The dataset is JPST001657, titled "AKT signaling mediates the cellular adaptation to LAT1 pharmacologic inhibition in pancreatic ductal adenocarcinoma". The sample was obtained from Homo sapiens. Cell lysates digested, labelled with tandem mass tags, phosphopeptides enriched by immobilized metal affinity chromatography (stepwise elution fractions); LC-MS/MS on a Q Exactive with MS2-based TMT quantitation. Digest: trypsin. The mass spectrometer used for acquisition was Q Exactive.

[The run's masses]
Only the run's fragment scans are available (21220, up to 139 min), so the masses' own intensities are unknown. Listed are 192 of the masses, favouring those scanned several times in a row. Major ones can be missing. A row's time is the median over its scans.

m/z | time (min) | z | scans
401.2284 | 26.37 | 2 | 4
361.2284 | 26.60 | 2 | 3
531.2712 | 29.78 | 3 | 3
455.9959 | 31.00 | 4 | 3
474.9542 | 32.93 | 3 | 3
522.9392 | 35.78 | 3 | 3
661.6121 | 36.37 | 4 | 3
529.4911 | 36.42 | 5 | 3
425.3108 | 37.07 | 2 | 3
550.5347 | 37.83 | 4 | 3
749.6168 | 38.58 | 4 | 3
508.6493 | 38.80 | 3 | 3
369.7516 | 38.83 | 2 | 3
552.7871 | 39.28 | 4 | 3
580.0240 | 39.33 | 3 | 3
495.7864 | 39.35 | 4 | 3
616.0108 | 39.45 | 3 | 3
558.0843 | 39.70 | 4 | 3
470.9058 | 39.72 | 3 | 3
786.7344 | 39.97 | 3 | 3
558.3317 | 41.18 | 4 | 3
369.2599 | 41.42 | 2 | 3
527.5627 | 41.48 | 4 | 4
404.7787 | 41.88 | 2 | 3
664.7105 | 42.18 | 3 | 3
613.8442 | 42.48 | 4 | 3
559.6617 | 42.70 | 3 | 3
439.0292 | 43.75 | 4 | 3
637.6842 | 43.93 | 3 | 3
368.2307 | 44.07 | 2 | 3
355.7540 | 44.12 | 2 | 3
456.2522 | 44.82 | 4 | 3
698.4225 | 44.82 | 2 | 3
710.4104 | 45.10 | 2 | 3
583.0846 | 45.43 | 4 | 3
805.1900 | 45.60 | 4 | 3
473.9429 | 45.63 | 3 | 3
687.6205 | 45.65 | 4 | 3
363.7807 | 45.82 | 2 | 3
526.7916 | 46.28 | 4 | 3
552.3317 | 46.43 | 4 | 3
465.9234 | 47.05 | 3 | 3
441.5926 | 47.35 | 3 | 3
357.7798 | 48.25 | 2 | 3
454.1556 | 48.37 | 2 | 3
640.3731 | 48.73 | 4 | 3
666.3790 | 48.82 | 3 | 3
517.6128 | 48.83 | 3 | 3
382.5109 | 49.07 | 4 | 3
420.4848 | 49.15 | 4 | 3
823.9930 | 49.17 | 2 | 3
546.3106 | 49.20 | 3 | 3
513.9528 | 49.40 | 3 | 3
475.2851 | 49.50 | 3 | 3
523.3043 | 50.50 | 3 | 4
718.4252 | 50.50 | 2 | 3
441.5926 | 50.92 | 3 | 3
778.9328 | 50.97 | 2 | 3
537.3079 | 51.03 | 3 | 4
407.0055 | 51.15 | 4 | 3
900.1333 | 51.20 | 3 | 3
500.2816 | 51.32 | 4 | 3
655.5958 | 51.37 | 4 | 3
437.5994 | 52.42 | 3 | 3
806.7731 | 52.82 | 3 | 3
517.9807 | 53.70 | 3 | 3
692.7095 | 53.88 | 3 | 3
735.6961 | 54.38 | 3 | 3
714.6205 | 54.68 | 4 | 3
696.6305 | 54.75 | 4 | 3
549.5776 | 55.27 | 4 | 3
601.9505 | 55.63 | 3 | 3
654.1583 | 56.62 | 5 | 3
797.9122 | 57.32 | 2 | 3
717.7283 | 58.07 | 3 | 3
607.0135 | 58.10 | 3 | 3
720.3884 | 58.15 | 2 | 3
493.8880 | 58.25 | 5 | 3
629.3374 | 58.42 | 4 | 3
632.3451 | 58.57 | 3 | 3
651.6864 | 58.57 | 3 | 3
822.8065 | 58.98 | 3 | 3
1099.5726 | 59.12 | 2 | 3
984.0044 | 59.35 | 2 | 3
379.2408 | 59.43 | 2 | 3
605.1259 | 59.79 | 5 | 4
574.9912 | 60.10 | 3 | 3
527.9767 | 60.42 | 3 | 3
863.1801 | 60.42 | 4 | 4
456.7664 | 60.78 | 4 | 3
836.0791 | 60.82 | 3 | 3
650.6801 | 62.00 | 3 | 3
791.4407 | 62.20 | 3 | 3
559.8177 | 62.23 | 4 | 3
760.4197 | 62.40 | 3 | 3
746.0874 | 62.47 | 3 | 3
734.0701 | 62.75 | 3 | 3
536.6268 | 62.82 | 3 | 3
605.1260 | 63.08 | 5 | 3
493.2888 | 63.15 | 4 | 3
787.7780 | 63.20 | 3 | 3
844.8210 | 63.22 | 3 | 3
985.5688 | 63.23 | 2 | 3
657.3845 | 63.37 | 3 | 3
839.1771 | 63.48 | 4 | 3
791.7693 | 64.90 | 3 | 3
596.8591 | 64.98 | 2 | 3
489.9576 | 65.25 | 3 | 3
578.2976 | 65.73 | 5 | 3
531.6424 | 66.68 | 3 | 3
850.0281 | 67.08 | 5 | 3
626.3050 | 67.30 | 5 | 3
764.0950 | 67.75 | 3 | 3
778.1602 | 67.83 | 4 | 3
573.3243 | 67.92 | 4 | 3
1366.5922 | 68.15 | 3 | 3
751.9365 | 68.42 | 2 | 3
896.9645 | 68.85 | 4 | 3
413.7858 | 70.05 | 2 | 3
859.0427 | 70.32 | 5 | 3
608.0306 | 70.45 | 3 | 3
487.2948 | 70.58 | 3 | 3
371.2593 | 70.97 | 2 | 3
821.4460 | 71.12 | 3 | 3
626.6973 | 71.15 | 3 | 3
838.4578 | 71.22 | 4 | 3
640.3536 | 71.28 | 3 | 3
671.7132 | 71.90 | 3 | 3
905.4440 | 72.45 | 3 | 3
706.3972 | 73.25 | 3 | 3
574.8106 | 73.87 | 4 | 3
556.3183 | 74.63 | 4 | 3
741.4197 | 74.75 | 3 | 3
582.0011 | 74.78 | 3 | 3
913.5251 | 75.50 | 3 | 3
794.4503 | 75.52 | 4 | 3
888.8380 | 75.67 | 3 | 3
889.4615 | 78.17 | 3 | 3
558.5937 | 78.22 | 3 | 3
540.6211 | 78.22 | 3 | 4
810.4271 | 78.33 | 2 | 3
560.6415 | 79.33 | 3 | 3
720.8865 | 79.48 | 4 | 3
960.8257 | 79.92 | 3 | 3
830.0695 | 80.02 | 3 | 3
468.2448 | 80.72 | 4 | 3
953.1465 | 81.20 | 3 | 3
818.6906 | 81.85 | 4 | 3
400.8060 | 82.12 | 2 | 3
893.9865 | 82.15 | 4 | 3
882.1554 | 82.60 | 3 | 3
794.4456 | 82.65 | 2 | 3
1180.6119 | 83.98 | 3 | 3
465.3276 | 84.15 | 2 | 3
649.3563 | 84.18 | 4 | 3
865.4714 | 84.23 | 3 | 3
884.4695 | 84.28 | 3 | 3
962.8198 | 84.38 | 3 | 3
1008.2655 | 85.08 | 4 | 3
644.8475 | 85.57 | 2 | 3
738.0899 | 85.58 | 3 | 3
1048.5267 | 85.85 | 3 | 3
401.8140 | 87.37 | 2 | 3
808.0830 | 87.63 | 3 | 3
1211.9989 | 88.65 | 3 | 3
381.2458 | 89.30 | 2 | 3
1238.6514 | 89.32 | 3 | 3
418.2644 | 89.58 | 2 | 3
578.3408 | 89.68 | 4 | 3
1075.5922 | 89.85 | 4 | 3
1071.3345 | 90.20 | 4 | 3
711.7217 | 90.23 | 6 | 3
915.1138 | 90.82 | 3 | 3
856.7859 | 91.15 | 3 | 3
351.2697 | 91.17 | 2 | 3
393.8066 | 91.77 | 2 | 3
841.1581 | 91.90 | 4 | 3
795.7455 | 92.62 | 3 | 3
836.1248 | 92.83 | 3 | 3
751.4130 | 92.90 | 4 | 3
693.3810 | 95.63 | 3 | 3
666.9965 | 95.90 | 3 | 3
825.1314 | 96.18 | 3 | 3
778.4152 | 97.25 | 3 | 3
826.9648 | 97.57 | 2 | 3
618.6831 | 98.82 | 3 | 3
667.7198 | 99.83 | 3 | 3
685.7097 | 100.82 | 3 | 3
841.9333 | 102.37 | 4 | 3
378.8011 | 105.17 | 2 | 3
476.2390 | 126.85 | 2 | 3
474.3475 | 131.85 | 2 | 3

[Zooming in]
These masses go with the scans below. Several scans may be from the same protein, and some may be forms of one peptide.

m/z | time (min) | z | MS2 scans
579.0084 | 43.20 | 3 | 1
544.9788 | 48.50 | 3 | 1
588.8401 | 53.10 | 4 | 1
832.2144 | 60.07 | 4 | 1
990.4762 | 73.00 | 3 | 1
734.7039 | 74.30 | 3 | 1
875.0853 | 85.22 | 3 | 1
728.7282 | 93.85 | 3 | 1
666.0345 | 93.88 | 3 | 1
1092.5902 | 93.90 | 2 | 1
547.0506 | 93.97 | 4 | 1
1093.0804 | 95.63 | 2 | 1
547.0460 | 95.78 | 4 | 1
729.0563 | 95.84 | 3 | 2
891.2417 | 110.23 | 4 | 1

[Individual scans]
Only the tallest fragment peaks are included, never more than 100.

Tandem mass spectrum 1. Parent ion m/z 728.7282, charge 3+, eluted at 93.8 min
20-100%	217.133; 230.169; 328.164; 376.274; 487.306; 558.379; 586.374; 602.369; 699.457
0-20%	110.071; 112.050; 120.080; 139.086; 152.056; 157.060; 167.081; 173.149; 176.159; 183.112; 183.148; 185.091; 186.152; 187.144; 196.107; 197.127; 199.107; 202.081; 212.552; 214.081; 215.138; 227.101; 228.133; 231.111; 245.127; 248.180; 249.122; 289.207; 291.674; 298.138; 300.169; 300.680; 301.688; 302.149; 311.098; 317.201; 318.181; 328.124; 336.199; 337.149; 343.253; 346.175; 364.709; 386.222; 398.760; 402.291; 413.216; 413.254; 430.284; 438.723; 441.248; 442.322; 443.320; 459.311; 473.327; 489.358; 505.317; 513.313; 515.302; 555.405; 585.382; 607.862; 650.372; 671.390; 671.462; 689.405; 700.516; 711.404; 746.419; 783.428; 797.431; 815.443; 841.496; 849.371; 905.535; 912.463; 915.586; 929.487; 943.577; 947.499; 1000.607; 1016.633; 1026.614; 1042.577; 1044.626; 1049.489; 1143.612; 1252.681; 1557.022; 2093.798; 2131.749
Ions assigned: 120.080 imm(F), 187.144 internal-TL-CO, 197.127 internal-TL-H2O, 199.107 internal-PE-CO, 202.081 internal-NS, 215.138 internal-TL, 217.133 internal-PF-CO, 227.101 internal-PE, 228.133 internal-LN, 230.169 intact tag, 231.111 internal-FT-H2O, 245.127 internal-PF, 249.122 internal-FT, 289.207 a1, 301.688 y3²⁺, 317.201 b1, 328.164 internal-PFT-H2O, 336.199 y4-H3PO4²⁺, 346.175 internal-PFT, 364.709 y5-H3PO4²⁺, 376.274 y1, 402.291 a2, 430.284 b2, 459.311 a3, 487.306 b3, 505.317 y2, 558.379 a4, 586.374 b4, 602.369 y3, 671.390 y4-H3PO4, 671.462 a5, 699.457 b5, 815.443 y6-H3PO4, 915.586 a7, 929.487 y7-H3PO4, 943.577 b7, 1016.633 a8, 1026.614 b8-H2O, 1042.577 y8-H3PO4, 1044.626 b8, 1143.612 y9-H3PO4
Best hit: [TMT6plex]-SLGVLPFTLNSGS[Phospho]PEK[TMT6plex] [0.55]; or [TMT6plex]-SLGVLPFTLNS[Phospho]GSPEK[TMT6plex] [0.45]
Localization is not certain.
From: Condensin-2 complex subunit D3 (NCAPD3, P42695)

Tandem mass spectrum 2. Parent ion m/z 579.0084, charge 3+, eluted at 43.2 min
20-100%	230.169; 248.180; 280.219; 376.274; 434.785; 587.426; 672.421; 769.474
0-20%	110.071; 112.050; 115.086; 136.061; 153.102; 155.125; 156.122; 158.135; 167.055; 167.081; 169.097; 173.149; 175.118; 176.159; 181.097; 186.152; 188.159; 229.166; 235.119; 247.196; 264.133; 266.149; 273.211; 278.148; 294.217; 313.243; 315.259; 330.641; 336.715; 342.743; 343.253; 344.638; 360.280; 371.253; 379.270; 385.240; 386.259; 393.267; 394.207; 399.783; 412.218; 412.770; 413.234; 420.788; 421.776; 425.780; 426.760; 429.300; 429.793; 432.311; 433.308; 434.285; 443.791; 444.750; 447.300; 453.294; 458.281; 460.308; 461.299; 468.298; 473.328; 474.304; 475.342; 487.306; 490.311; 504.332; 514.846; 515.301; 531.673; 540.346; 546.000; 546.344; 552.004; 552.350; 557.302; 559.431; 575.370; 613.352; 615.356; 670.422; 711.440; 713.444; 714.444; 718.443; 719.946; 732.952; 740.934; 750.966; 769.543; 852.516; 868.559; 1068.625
Ions assigned: 230.169 intact tag, 266.149 internal-PPA, 294.217 b1²⁺, 336.715 y4²⁺, 342.743 b2²⁺, 376.274 y1, 385.240 y5²⁺, 393.267 b3²⁺, 394.207 internal-PPAQ, 426.760 y6-H3PO4²⁺, 434.785 b4-H3PO4²⁺, 487.306 y2-NH3, 504.332 y2, 546.344 prec-H3PO4³⁺, 559.431 a1, 575.370 y3, 587.426 b1, 672.421 y4, 769.474 y5, 852.516 y6-H3PO4, 868.559 b4-H3PO4
Best hit: [TMT6plex]-K[TMT6plex]PTT[Phospho]PPAQK[TMT6plex] [0.99]
From: Zinc finger protein 64 (ZFP64, Q9NTW7)

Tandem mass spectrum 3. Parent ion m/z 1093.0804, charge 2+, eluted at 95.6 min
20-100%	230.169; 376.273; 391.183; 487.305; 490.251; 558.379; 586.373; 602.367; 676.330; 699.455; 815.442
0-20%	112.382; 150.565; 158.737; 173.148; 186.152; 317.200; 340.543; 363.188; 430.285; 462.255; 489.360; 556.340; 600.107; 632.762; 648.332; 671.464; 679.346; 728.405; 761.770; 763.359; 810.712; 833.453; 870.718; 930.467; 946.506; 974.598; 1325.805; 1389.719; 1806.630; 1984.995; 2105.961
Ions assigned: 230.169 intact tag, 317.200 b1, 376.273 y1, 430.285 b2, 487.305 b3, 558.379 a4, 586.373 b4, 602.367 y3, 671.464 a5, 699.455 b5, 728.405 y5-H2O, 815.442 y6-H2O, 833.453 y6, 930.467 y7-H2O
Best hit: [TMT6plex]-SLGVLPFT[Phospho]LN[Deamidated]SGSPEK[TMT6plex] [0.60]; or [TMT6plex]-SLGVLPFT[Phospho]LNSGSPEK[TMT6plex] isolated at M+1 [0.20]; or [TMT6plex]-SLGVLPFTLNSGS[Phospho]PEK[TMT6plex] isolated at M+1 [0.10]
From: Condensin-2 complex subunit D3 (NCAPD3, P42695)

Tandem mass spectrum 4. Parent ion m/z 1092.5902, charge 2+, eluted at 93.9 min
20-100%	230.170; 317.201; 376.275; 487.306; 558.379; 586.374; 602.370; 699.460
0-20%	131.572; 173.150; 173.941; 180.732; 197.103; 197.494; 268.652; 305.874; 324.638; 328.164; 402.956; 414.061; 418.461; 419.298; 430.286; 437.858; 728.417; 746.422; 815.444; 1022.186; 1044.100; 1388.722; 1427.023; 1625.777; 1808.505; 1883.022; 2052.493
Ions assigned: 230.170 intact tag, 317.201 b1, 376.275 y1, 430.286 b2, 487.306 b3, 558.379 a4, 586.374 b4, 602.370 y3, 699.460 b5, 728.417 y5-H2O, 746.422 y5, 815.444 y6-H3PO4
Best hit: [TMT6plex]-SLGVLPFTLNS[Phospho]GSPEK[TMT6plex] [0.55]; or [TMT6plex]-SLGVLPFTLNSGS[Phospho]PEK[TMT6plex] [0.35]; or [TMT6plex]-SLGVLPFT[Phospho]LNSGSPEK[TMT6plex] [0.05]
Localization is not certain.
From: Condensin-2 complex subunit D3 (NCAPD3, P42695)

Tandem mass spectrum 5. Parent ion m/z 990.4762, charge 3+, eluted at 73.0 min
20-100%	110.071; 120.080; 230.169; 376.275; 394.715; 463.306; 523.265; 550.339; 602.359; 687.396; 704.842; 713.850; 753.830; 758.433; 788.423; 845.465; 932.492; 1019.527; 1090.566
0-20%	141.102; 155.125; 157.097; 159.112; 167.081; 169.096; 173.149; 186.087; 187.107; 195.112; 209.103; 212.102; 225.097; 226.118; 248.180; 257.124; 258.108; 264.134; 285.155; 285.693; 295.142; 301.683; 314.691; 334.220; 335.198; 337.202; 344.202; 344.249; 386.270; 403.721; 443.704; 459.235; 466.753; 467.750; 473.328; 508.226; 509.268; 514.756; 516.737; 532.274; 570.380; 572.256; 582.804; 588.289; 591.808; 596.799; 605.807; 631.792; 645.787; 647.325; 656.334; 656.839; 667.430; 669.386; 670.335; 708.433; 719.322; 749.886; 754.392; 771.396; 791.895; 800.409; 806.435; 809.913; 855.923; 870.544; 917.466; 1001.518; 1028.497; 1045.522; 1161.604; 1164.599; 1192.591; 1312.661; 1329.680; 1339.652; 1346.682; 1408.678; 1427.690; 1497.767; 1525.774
Ions assigned: 110.071 imm(H), 120.080 imm(F), 157.097 internal-VG, 159.112 internal-SV-CO, 169.096 internal-SV-H2O, 186.087 internal-GQ, 187.107 internal-SV, 209.103 internal-AH, 225.097 internal-HS, 230.169 intact tag, 257.124 internal-GQA, 258.108 internal-EQ, 285.155 internal-VGQ, 295.142 internal-FF, 301.683 b3-H3PO4²⁺, 335.198 y4-H2O²⁺, 337.202 b4-H3PO4²⁺, 344.202 y4²⁺, 376.275 y1, 386.270 b1, 394.715 b5-H3PO4²⁺, 443.704 b5²⁺, 459.235 b6-H3PO4²⁺, 463.306 y2, 466.753 y7²⁺, 508.226 b6²⁺, 523.265 b7-H3PO4²⁺, 550.339 y3, 572.256 b7²⁺, 596.799 b8-H3PO4²⁺, 602.359 b3-H3PO4, 645.787 b8²⁺, 669.386 y4-H2O, 670.335 b9-H3PO4²⁺, 687.396 y4, 713.850 b10-H3PO4²⁺, 719.322 b9²⁺, 753.830 b10-H2O²⁺, 758.433 y5, 788.423 b5-H3PO4, 791.895 b12-H3PO4²⁺, 845.465 y6, 855.923 b13-H3PO4²⁺, 917.466 b6-H3PO4, 932.492 y7, 1001.518 y8-H2O, 1019.527 y8, 1045.522 b7-H3PO4, 1090.566 y9, 1161.604 y10, 1192.591 b8-H3PO4, 1339.652 b9-H3PO4, 1346.682 y12
Best hit: [TMT6plex]-RFS[Phospho]ADEQFFSVGQAASSSAHSSK[TMT6plex] [0.99]
From: Phosphorylase b kinase regulatory subunit alpha, liver isoform (PHKA2, P46019)

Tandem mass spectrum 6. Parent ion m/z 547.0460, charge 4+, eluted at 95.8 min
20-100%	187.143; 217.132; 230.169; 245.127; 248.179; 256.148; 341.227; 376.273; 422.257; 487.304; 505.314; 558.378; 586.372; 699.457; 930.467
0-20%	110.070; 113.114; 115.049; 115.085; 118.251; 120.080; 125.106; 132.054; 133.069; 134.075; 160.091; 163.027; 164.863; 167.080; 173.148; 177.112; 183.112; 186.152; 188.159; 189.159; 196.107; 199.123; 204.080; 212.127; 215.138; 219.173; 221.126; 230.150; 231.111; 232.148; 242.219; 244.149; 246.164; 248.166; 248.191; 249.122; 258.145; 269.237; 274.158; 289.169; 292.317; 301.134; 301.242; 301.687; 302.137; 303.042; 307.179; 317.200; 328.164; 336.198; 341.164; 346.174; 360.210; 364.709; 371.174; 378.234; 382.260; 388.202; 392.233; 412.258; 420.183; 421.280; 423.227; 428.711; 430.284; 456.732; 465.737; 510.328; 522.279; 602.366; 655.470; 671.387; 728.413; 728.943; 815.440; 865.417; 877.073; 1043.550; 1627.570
Ions assigned: 120.080 imm(F), 230.169 intact tag, 301.687 y3²⁺, 317.200 b1, 328.164 internal-PFT-H2O, 336.198 y4-H3PO4²⁺, 346.174 internal-PFT, 364.709 y5-H3PO4²⁺, 376.273 y1, 430.284 b2, 487.304 b3, 505.314 y2, 558.378 a4, 586.372 b4, 602.366 y3, 671.387 y4-H3PO4, 699.457 b5, 728.413 y5-H3PO4, 815.440 y6-H3PO4
Best hit: [TMT6plex]-SLGVLPFTLNSGS[Phospho]PEK[TMT6plex] isolated at M+1 [0.95]
From: Condensin-2 complex subunit D3 (NCAPD3, P42695)

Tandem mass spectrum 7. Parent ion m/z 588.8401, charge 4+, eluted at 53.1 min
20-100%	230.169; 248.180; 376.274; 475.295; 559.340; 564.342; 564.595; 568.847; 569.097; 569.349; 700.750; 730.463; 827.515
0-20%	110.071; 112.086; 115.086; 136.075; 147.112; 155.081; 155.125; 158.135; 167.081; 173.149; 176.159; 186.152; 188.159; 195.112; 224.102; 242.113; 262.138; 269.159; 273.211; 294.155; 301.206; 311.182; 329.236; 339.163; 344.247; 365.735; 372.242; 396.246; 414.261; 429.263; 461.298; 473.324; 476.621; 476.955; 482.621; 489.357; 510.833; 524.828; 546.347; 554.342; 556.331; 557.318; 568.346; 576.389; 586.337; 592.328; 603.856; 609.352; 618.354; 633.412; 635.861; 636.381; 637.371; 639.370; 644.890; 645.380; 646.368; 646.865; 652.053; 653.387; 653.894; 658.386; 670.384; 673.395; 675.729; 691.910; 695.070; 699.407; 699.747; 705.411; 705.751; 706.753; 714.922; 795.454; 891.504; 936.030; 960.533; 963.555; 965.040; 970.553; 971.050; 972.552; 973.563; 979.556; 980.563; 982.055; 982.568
Ions assigned: 112.086 imm(R-NH3), 136.075 imm(Y), 224.102 internal-PGS-H2O, 230.169 intact tag, 242.113 internal-PGS, 273.211 a1, 301.206 b1, 311.182 internal-PGR, 339.163 internal-PPGS, 344.247 a2, 365.735 y5²⁺, 372.242 b2, 376.274 y1, 414.261 y6²⁺, 429.263 b3, 475.295 b5²⁺, 489.357 y2, 524.828 b6²⁺, 559.340 b7-H3PO4²⁺, 564.342 prec-H3PO4⁴⁺, 564.595 prec-H3PO4⁴⁺ 13C, 569.349 y9²⁺, 576.389 y3, 592.328 b4, 603.856 y10-H3PO4²⁺, 633.412 y4, 636.381 b9-H3PO4²⁺, 653.387 y11-H3PO4²⁺, 730.463 y5, 827.515 y6, 982.055 y14-H2O²⁺
Best hit: [TMT6plex]-AAGYK[TMT6plex]VS[Phospho]PGRPPGSIK[TMT6plex] [0.99]
From: UPF0461 protein C5orf24 (C5orf24, Q7Z6I8)

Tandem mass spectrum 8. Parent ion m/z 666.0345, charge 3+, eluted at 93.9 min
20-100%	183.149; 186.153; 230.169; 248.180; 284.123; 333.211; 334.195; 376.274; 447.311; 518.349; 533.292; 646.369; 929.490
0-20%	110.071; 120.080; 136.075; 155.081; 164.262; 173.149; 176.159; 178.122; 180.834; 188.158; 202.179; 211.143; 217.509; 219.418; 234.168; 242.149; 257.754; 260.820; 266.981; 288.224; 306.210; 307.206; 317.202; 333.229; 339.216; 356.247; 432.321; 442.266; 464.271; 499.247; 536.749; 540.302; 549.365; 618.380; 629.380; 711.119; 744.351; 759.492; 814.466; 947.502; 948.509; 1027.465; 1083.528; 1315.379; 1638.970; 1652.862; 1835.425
Ions assigned: 120.080 imm(F), 230.169 intact tag, 284.123 internal-PAD, 317.202 b1, 376.274 y1, 447.311 y2, 464.271 b2, 518.349 y3, 533.292 b3-H3PO4, 629.380 y4-NH3, 646.369 b4-H3PO4, 744.351 b4, 759.492 y5, 814.466 b6-H3PO4, 929.490 b7-H3PO4, 1027.465 b7
Best hit: [TMT6plex]-SFS[Phospho]LPADPILQAAK[TMT6plex] [0.99]
From: Protein phosphatase 1 regulatory subunit 3G (PPP1R3G, B7ZBB8)

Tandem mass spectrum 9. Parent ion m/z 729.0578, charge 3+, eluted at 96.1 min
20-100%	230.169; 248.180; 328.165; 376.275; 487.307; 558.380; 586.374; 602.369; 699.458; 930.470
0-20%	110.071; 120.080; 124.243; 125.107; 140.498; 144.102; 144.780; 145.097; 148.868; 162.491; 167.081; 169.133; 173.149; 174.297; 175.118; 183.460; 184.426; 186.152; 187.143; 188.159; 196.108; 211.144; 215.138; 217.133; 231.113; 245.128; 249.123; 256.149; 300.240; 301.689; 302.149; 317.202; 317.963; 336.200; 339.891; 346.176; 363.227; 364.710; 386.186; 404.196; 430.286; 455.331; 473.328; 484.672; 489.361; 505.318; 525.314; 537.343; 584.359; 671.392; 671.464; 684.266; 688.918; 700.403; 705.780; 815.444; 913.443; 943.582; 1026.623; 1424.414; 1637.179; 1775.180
Ions assigned: 120.080 imm(F), 187.143 internal-TL-CO, 211.144 internal-LP, 215.138 internal-TL, 217.133 internal-PF-CO, 230.169 intact tag, 231.113 internal-FT-H2O, 245.128 internal-PF, 249.123 internal-FT, 301.689 y3²⁺, 317.202 b1, 328.165 internal-PFT-H2O, 336.200 y4-H3PO4²⁺, 346.176 internal-PFT, 364.710 y5-H3PO4²⁺, 376.275 y1, 430.286 b2, 487.307 b3, 505.318 y2, 558.380 a4, 584.359 y3-H2O, 586.374 b4, 602.369 y3, 671.392 y4-H3PO4, 671.464 a5, 699.458 b5, 815.444 y6-H3PO4, 943.582 b7, 1026.623 b8-H2O
Best hit: [TMT6plex]-SLGVLPFTLNSGS[Phospho]PEK[TMT6plex] isolated at M+1 [0.98]
From: Condensin-2 complex subunit D3 (NCAPD3, P42695)

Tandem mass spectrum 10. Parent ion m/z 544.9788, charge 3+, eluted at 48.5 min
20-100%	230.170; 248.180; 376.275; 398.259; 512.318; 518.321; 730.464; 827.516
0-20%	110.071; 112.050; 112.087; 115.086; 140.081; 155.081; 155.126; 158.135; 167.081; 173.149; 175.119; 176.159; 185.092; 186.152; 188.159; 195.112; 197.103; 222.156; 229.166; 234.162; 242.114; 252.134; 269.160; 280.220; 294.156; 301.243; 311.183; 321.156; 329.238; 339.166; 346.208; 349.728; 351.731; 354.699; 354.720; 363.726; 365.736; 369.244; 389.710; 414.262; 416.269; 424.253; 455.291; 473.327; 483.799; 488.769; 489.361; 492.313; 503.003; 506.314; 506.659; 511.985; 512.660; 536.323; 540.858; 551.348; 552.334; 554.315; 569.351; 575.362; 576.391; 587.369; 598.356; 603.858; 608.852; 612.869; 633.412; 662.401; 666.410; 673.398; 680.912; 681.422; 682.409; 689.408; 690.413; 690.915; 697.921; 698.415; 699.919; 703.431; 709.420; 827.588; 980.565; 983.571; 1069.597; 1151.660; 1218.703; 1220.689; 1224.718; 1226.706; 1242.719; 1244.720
Against scan 7, this peptide measures about 719.42 Da lighter. Recurring here: scan 7's y2, y3, y4, y5, y5²⁺, y6, y6²⁺ and y9²⁺.
Ions assigned: 112.087 imm(R-NH3), 230.170 intact tag, 242.114 internal-PGS, 252.134 internal-PPG, 301.243 a1, 311.183 internal-PGR, 329.238 b1, 339.166 internal-PPGS, 354.720 b5-H3PO4²⁺, 365.736 y5²⁺, 376.275 y1, 398.259 b2-H3PO4, 414.262 y6²⁺, 483.799 y7-NH3²⁺, 489.361 y2, 492.313 y7²⁺, 512.318 prec-H3PO4³⁺, 552.334 b4-H3PO4, 569.351 y9²⁺, 576.391 y3, 603.858 y10-H3PO4²⁺, 633.412 y4, 730.464 y5, 827.516 y6
Best hit: [TMT6plex]-VS[Phospho]PGRPPGSIK[TMT6plex] [0.99]
From: UPF0461 protein C5orf24 (C5orf24, Q7Z6I8)

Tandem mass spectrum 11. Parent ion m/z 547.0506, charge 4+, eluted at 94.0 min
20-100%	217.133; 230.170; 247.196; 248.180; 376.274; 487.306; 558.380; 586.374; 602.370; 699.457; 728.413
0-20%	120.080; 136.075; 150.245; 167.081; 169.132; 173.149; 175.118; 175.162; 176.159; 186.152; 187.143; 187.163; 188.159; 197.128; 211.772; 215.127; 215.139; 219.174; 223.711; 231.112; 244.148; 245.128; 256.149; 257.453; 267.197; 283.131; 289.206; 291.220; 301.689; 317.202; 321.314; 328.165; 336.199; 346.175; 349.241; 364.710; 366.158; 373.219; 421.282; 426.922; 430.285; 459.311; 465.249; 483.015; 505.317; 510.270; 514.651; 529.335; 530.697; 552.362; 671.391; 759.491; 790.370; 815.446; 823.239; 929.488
Ions assigned: 120.080 imm(F), 187.143 internal-TL-CO, 197.128 internal-TL-H2O, 215.139 internal-TL, 217.133 internal-PF-CO, 230.170 intact tag, 245.128 internal-PF, 289.206 a1, 301.689 y3²⁺, 317.202 b1, 328.165 internal-PFT-H2O, 336.199 y4-H3PO4²⁺, 346.175 internal-PFT, 364.710 y5-H3PO4²⁺, 376.274 y1, 430.285 b2, 459.311 a3, 465.249 y7-H3PO4²⁺, 487.306 b3, 505.317 y2, 558.380 a4, 586.374 b4, 602.370 y3, 671.391 y4-H3PO4, 699.457 b5, 728.413 y5-H3PO4, 815.446 y6-H3PO4, 929.488 y7-H3PO4
Best hit: [TMT6plex]-SLGVLPFTLNSGS[Phospho]PEK[TMT6plex] isolated at M+1 [0.95]
From: Condensin-2 complex subunit D3 (NCAPD3, P42695)

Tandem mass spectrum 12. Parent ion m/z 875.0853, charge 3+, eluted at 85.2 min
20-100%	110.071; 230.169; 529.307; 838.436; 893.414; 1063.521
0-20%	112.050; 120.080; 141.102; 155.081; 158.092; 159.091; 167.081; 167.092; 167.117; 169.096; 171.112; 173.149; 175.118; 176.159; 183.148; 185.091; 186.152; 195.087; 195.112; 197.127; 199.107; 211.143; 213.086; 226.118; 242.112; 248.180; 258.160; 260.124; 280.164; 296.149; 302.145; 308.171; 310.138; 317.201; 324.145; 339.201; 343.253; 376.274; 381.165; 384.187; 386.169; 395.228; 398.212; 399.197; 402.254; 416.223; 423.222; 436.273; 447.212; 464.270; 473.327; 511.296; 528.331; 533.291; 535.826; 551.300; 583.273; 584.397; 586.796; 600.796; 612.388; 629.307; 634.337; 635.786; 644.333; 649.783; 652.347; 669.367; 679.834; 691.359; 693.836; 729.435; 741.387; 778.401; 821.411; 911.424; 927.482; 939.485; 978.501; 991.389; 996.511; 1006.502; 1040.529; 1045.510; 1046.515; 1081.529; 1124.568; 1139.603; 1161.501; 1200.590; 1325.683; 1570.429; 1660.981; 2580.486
Ions assigned: 110.071 imm(H), 120.080 imm(F), 155.081 internal-PG, 158.092 y1-NH3, 159.091 imm(W), 167.092 internal-GH-CO, 167.117 internal-PP-CO, 171.112 internal-LG, 175.118 y1, 183.148 internal-IP-CO, 185.091 internal-PD-CO, 195.087 internal-GH, 195.112 internal-PP, 199.107 internal-TP, 211.143 internal-IP, 213.086 internal-PD, 230.169 intact tag, 242.112 internal-PGS, 296.149 internal-HW-CO, 302.145 y3-NH3, 308.171 internal-LGH, 310.138 internal-PPD, 317.201 b1, 324.145 internal-HW, 381.165 internal-GHW, 398.212 y4-H2O, 399.197 y4-NH3, 416.223 y4, 423.222 internal-PPDI, 436.273 a2, 464.270 b2, 511.296 y5-H2O, 529.307 y5, 533.291 b3-H2O, 551.300 b3, 600.796 b10-H3PO4²⁺, 634.337 b4-H2O, 644.333 y6, 649.783 b10²⁺, 652.347 b4, 691.359 b5-H2O, 693.836 b11-H3PO4²⁺, 741.387 y7, 778.401 b6-H3PO4, 821.411 y8-NH3, 838.436 y8, 893.414 b14²⁺, 939.485 y9, 991.389 b7, 1006.502 b8-H3PO4, 1040.529 y10, 1063.521 b9-H3PO4, 1139.603 y11, 1161.501 b9, 1200.590 b10-H3PO4, 1325.683 y12
Best hit: [TMT6plex]-SFSTGS[Phospho]DLGHWVTTPPDIPGSR [0.95]
From: Mitochondrial outer membrane protein SLC25A46 (SLC25A46, Q96AG3)

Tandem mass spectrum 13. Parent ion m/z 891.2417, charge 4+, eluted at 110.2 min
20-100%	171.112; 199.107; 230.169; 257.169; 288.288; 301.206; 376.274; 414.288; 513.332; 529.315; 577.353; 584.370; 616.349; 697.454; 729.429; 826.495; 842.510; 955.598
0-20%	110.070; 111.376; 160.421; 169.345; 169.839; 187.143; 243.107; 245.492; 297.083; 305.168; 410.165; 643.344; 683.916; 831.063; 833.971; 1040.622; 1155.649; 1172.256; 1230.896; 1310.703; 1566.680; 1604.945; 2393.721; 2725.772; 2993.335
Ions assigned: none
Best hit: none found

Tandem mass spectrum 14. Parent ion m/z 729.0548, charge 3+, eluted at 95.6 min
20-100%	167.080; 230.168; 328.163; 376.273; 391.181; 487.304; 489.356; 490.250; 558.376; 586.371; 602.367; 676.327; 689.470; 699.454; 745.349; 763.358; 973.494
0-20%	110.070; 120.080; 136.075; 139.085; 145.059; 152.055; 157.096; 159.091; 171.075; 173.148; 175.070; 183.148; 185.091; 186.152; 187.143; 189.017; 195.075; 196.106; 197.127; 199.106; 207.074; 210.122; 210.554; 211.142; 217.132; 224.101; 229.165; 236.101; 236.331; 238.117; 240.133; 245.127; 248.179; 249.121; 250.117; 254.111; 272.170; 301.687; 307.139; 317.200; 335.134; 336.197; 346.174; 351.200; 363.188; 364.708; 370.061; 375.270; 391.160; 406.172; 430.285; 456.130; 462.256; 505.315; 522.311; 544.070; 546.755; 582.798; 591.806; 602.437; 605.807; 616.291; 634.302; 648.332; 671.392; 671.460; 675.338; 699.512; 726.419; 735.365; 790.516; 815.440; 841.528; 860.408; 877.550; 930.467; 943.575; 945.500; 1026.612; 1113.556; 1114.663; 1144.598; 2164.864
Ions assigned: 120.080 imm(F), 230.168 intact tag, 301.687 y3²⁺, 317.200 b1, 328.163 internal-PFT-H2O, 336.197 y4-H3PO4²⁺, 346.174 internal-PFT, 364.708 y5-H3PO4²⁺, 376.273 y1, 430.285 b2, 487.304 b3, 505.315 y2, 558.376 a4, 586.371 b4, 602.367 y3, 671.392 y4-H3PO4, 671.460 a5, 699.454 b5, 815.440 y6-H3PO4, 943.575 b7, 1026.612 b8-H2O
Best hit: [TMT6plex]-SLGVLPFTLNSGS[Phospho]PEK[TMT6plex] isolated at M+1 [0.70]; or [TMT6plex]-SLGVLPFT[Phospho]LN[Deamidated]SGSPEK[TMT6plex] [0.25]
From: Condensin-2 complex subunit D3 (NCAPD3, P42695)

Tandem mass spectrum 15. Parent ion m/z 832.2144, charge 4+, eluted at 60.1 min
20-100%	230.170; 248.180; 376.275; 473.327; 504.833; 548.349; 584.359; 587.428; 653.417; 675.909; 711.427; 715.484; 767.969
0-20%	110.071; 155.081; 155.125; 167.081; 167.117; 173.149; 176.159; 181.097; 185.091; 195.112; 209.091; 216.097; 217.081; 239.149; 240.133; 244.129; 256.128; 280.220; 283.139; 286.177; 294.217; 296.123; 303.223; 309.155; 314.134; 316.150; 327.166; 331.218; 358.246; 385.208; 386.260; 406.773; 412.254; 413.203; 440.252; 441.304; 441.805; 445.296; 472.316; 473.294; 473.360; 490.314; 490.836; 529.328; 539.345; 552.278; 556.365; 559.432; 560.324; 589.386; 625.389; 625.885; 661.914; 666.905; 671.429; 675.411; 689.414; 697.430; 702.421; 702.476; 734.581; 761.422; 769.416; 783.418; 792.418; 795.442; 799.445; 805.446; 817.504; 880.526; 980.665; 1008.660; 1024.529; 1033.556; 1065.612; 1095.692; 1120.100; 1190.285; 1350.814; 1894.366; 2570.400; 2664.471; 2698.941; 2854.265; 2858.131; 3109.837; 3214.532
Ions assigned: none
Best hit: unknown

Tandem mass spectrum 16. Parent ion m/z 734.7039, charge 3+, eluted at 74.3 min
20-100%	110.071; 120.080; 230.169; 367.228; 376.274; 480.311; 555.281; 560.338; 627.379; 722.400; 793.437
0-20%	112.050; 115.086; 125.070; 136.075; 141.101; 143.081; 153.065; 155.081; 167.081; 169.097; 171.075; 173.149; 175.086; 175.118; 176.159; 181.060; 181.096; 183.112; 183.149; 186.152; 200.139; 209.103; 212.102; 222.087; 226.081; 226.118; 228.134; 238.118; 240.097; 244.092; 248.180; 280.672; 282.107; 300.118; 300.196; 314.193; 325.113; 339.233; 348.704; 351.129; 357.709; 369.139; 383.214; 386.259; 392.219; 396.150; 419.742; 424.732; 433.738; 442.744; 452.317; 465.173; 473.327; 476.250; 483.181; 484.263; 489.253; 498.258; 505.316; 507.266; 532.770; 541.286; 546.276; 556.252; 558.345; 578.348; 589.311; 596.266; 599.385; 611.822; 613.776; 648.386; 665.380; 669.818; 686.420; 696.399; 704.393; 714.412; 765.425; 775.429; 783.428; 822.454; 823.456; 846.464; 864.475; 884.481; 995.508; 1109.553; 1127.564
Ions assigned: none
Best hit: none found

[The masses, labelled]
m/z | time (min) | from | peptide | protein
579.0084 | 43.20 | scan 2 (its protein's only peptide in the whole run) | [TMT6plex]-K[TMT6plex]PTT[Phospho]PPAQK[TMT6plex] | ZFP64 (rests on one peptide)
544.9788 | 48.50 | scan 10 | [TMT6plex]-VS[Phospho]PGRPPGSIK[TMT6plex] | C5orf24
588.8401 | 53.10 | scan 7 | [TMT6plex]-AAGYK[TMT6plex]VS[Phospho]PGRPPGSIK[TMT6plex] | C5orf24
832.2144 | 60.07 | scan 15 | not assigned | -
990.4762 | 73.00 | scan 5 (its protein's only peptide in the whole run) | [TMT6plex]-RFS[Phospho]ADEQFFSVGQAASSSAHSSK[TMT6plex] | PHKA2 (rests on one peptide)
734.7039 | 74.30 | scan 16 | not assigned | -
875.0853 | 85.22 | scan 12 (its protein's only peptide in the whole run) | [TMT6plex]-SFSTGS[Phospho]DLGHWVTTPPDIPGSR | SLC25A46 (rests on one peptide)
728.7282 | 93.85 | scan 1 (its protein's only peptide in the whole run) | [TMT6plex]-SLGVLPFTLNSGS[Phospho]PEK[TMT6plex] (site uncertain) | NCAPD3 (rests on one peptide)
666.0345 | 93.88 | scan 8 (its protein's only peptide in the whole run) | [TMT6plex]-SFS[Phospho]LPADPILQAAK[TMT6plex] | PPP1R3G (rests on one peptide)
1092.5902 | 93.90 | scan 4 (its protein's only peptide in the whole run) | [TMT6plex]-SLGVLPFTLNS[Phospho]GSPEK[TMT6plex] (site uncertain) | NCAPD3 (rests on one peptide)
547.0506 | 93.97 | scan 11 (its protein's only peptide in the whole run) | [TMT6plex]-SLGVLPFTLNSGS[Phospho]PEK[TMT6plex] isolated at M+1 | NCAPD3 (rests on one peptide)
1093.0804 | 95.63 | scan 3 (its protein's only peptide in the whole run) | [TMT6plex]-SLGVLPFT[Phospho]LN[Deamidated]SGSPEK[TMT6plex] (modification uncertain) | NCAPD3 (rests on one peptide)
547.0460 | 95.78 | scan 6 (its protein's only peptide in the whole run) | [TMT6plex]-SLGVLPFTLNSGS[Phospho]PEK[TMT6plex] isolated at M+1 | NCAPD3 (rests on one peptide)
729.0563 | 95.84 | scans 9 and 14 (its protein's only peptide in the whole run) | [TMT6plex]-SLGVLPFTLNSGS[Phospho]PEK[TMT6plex] isolated at M+1 | NCAPD3 (rests on one peptide)
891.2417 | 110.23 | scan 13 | not assigned | -

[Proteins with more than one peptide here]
- Scans 7 and 10: 2 peptides of UPF0461 protein C5orf24 (C5orf24, Q7Z6I8). These scans cover residues 131-146 of its 188 residues.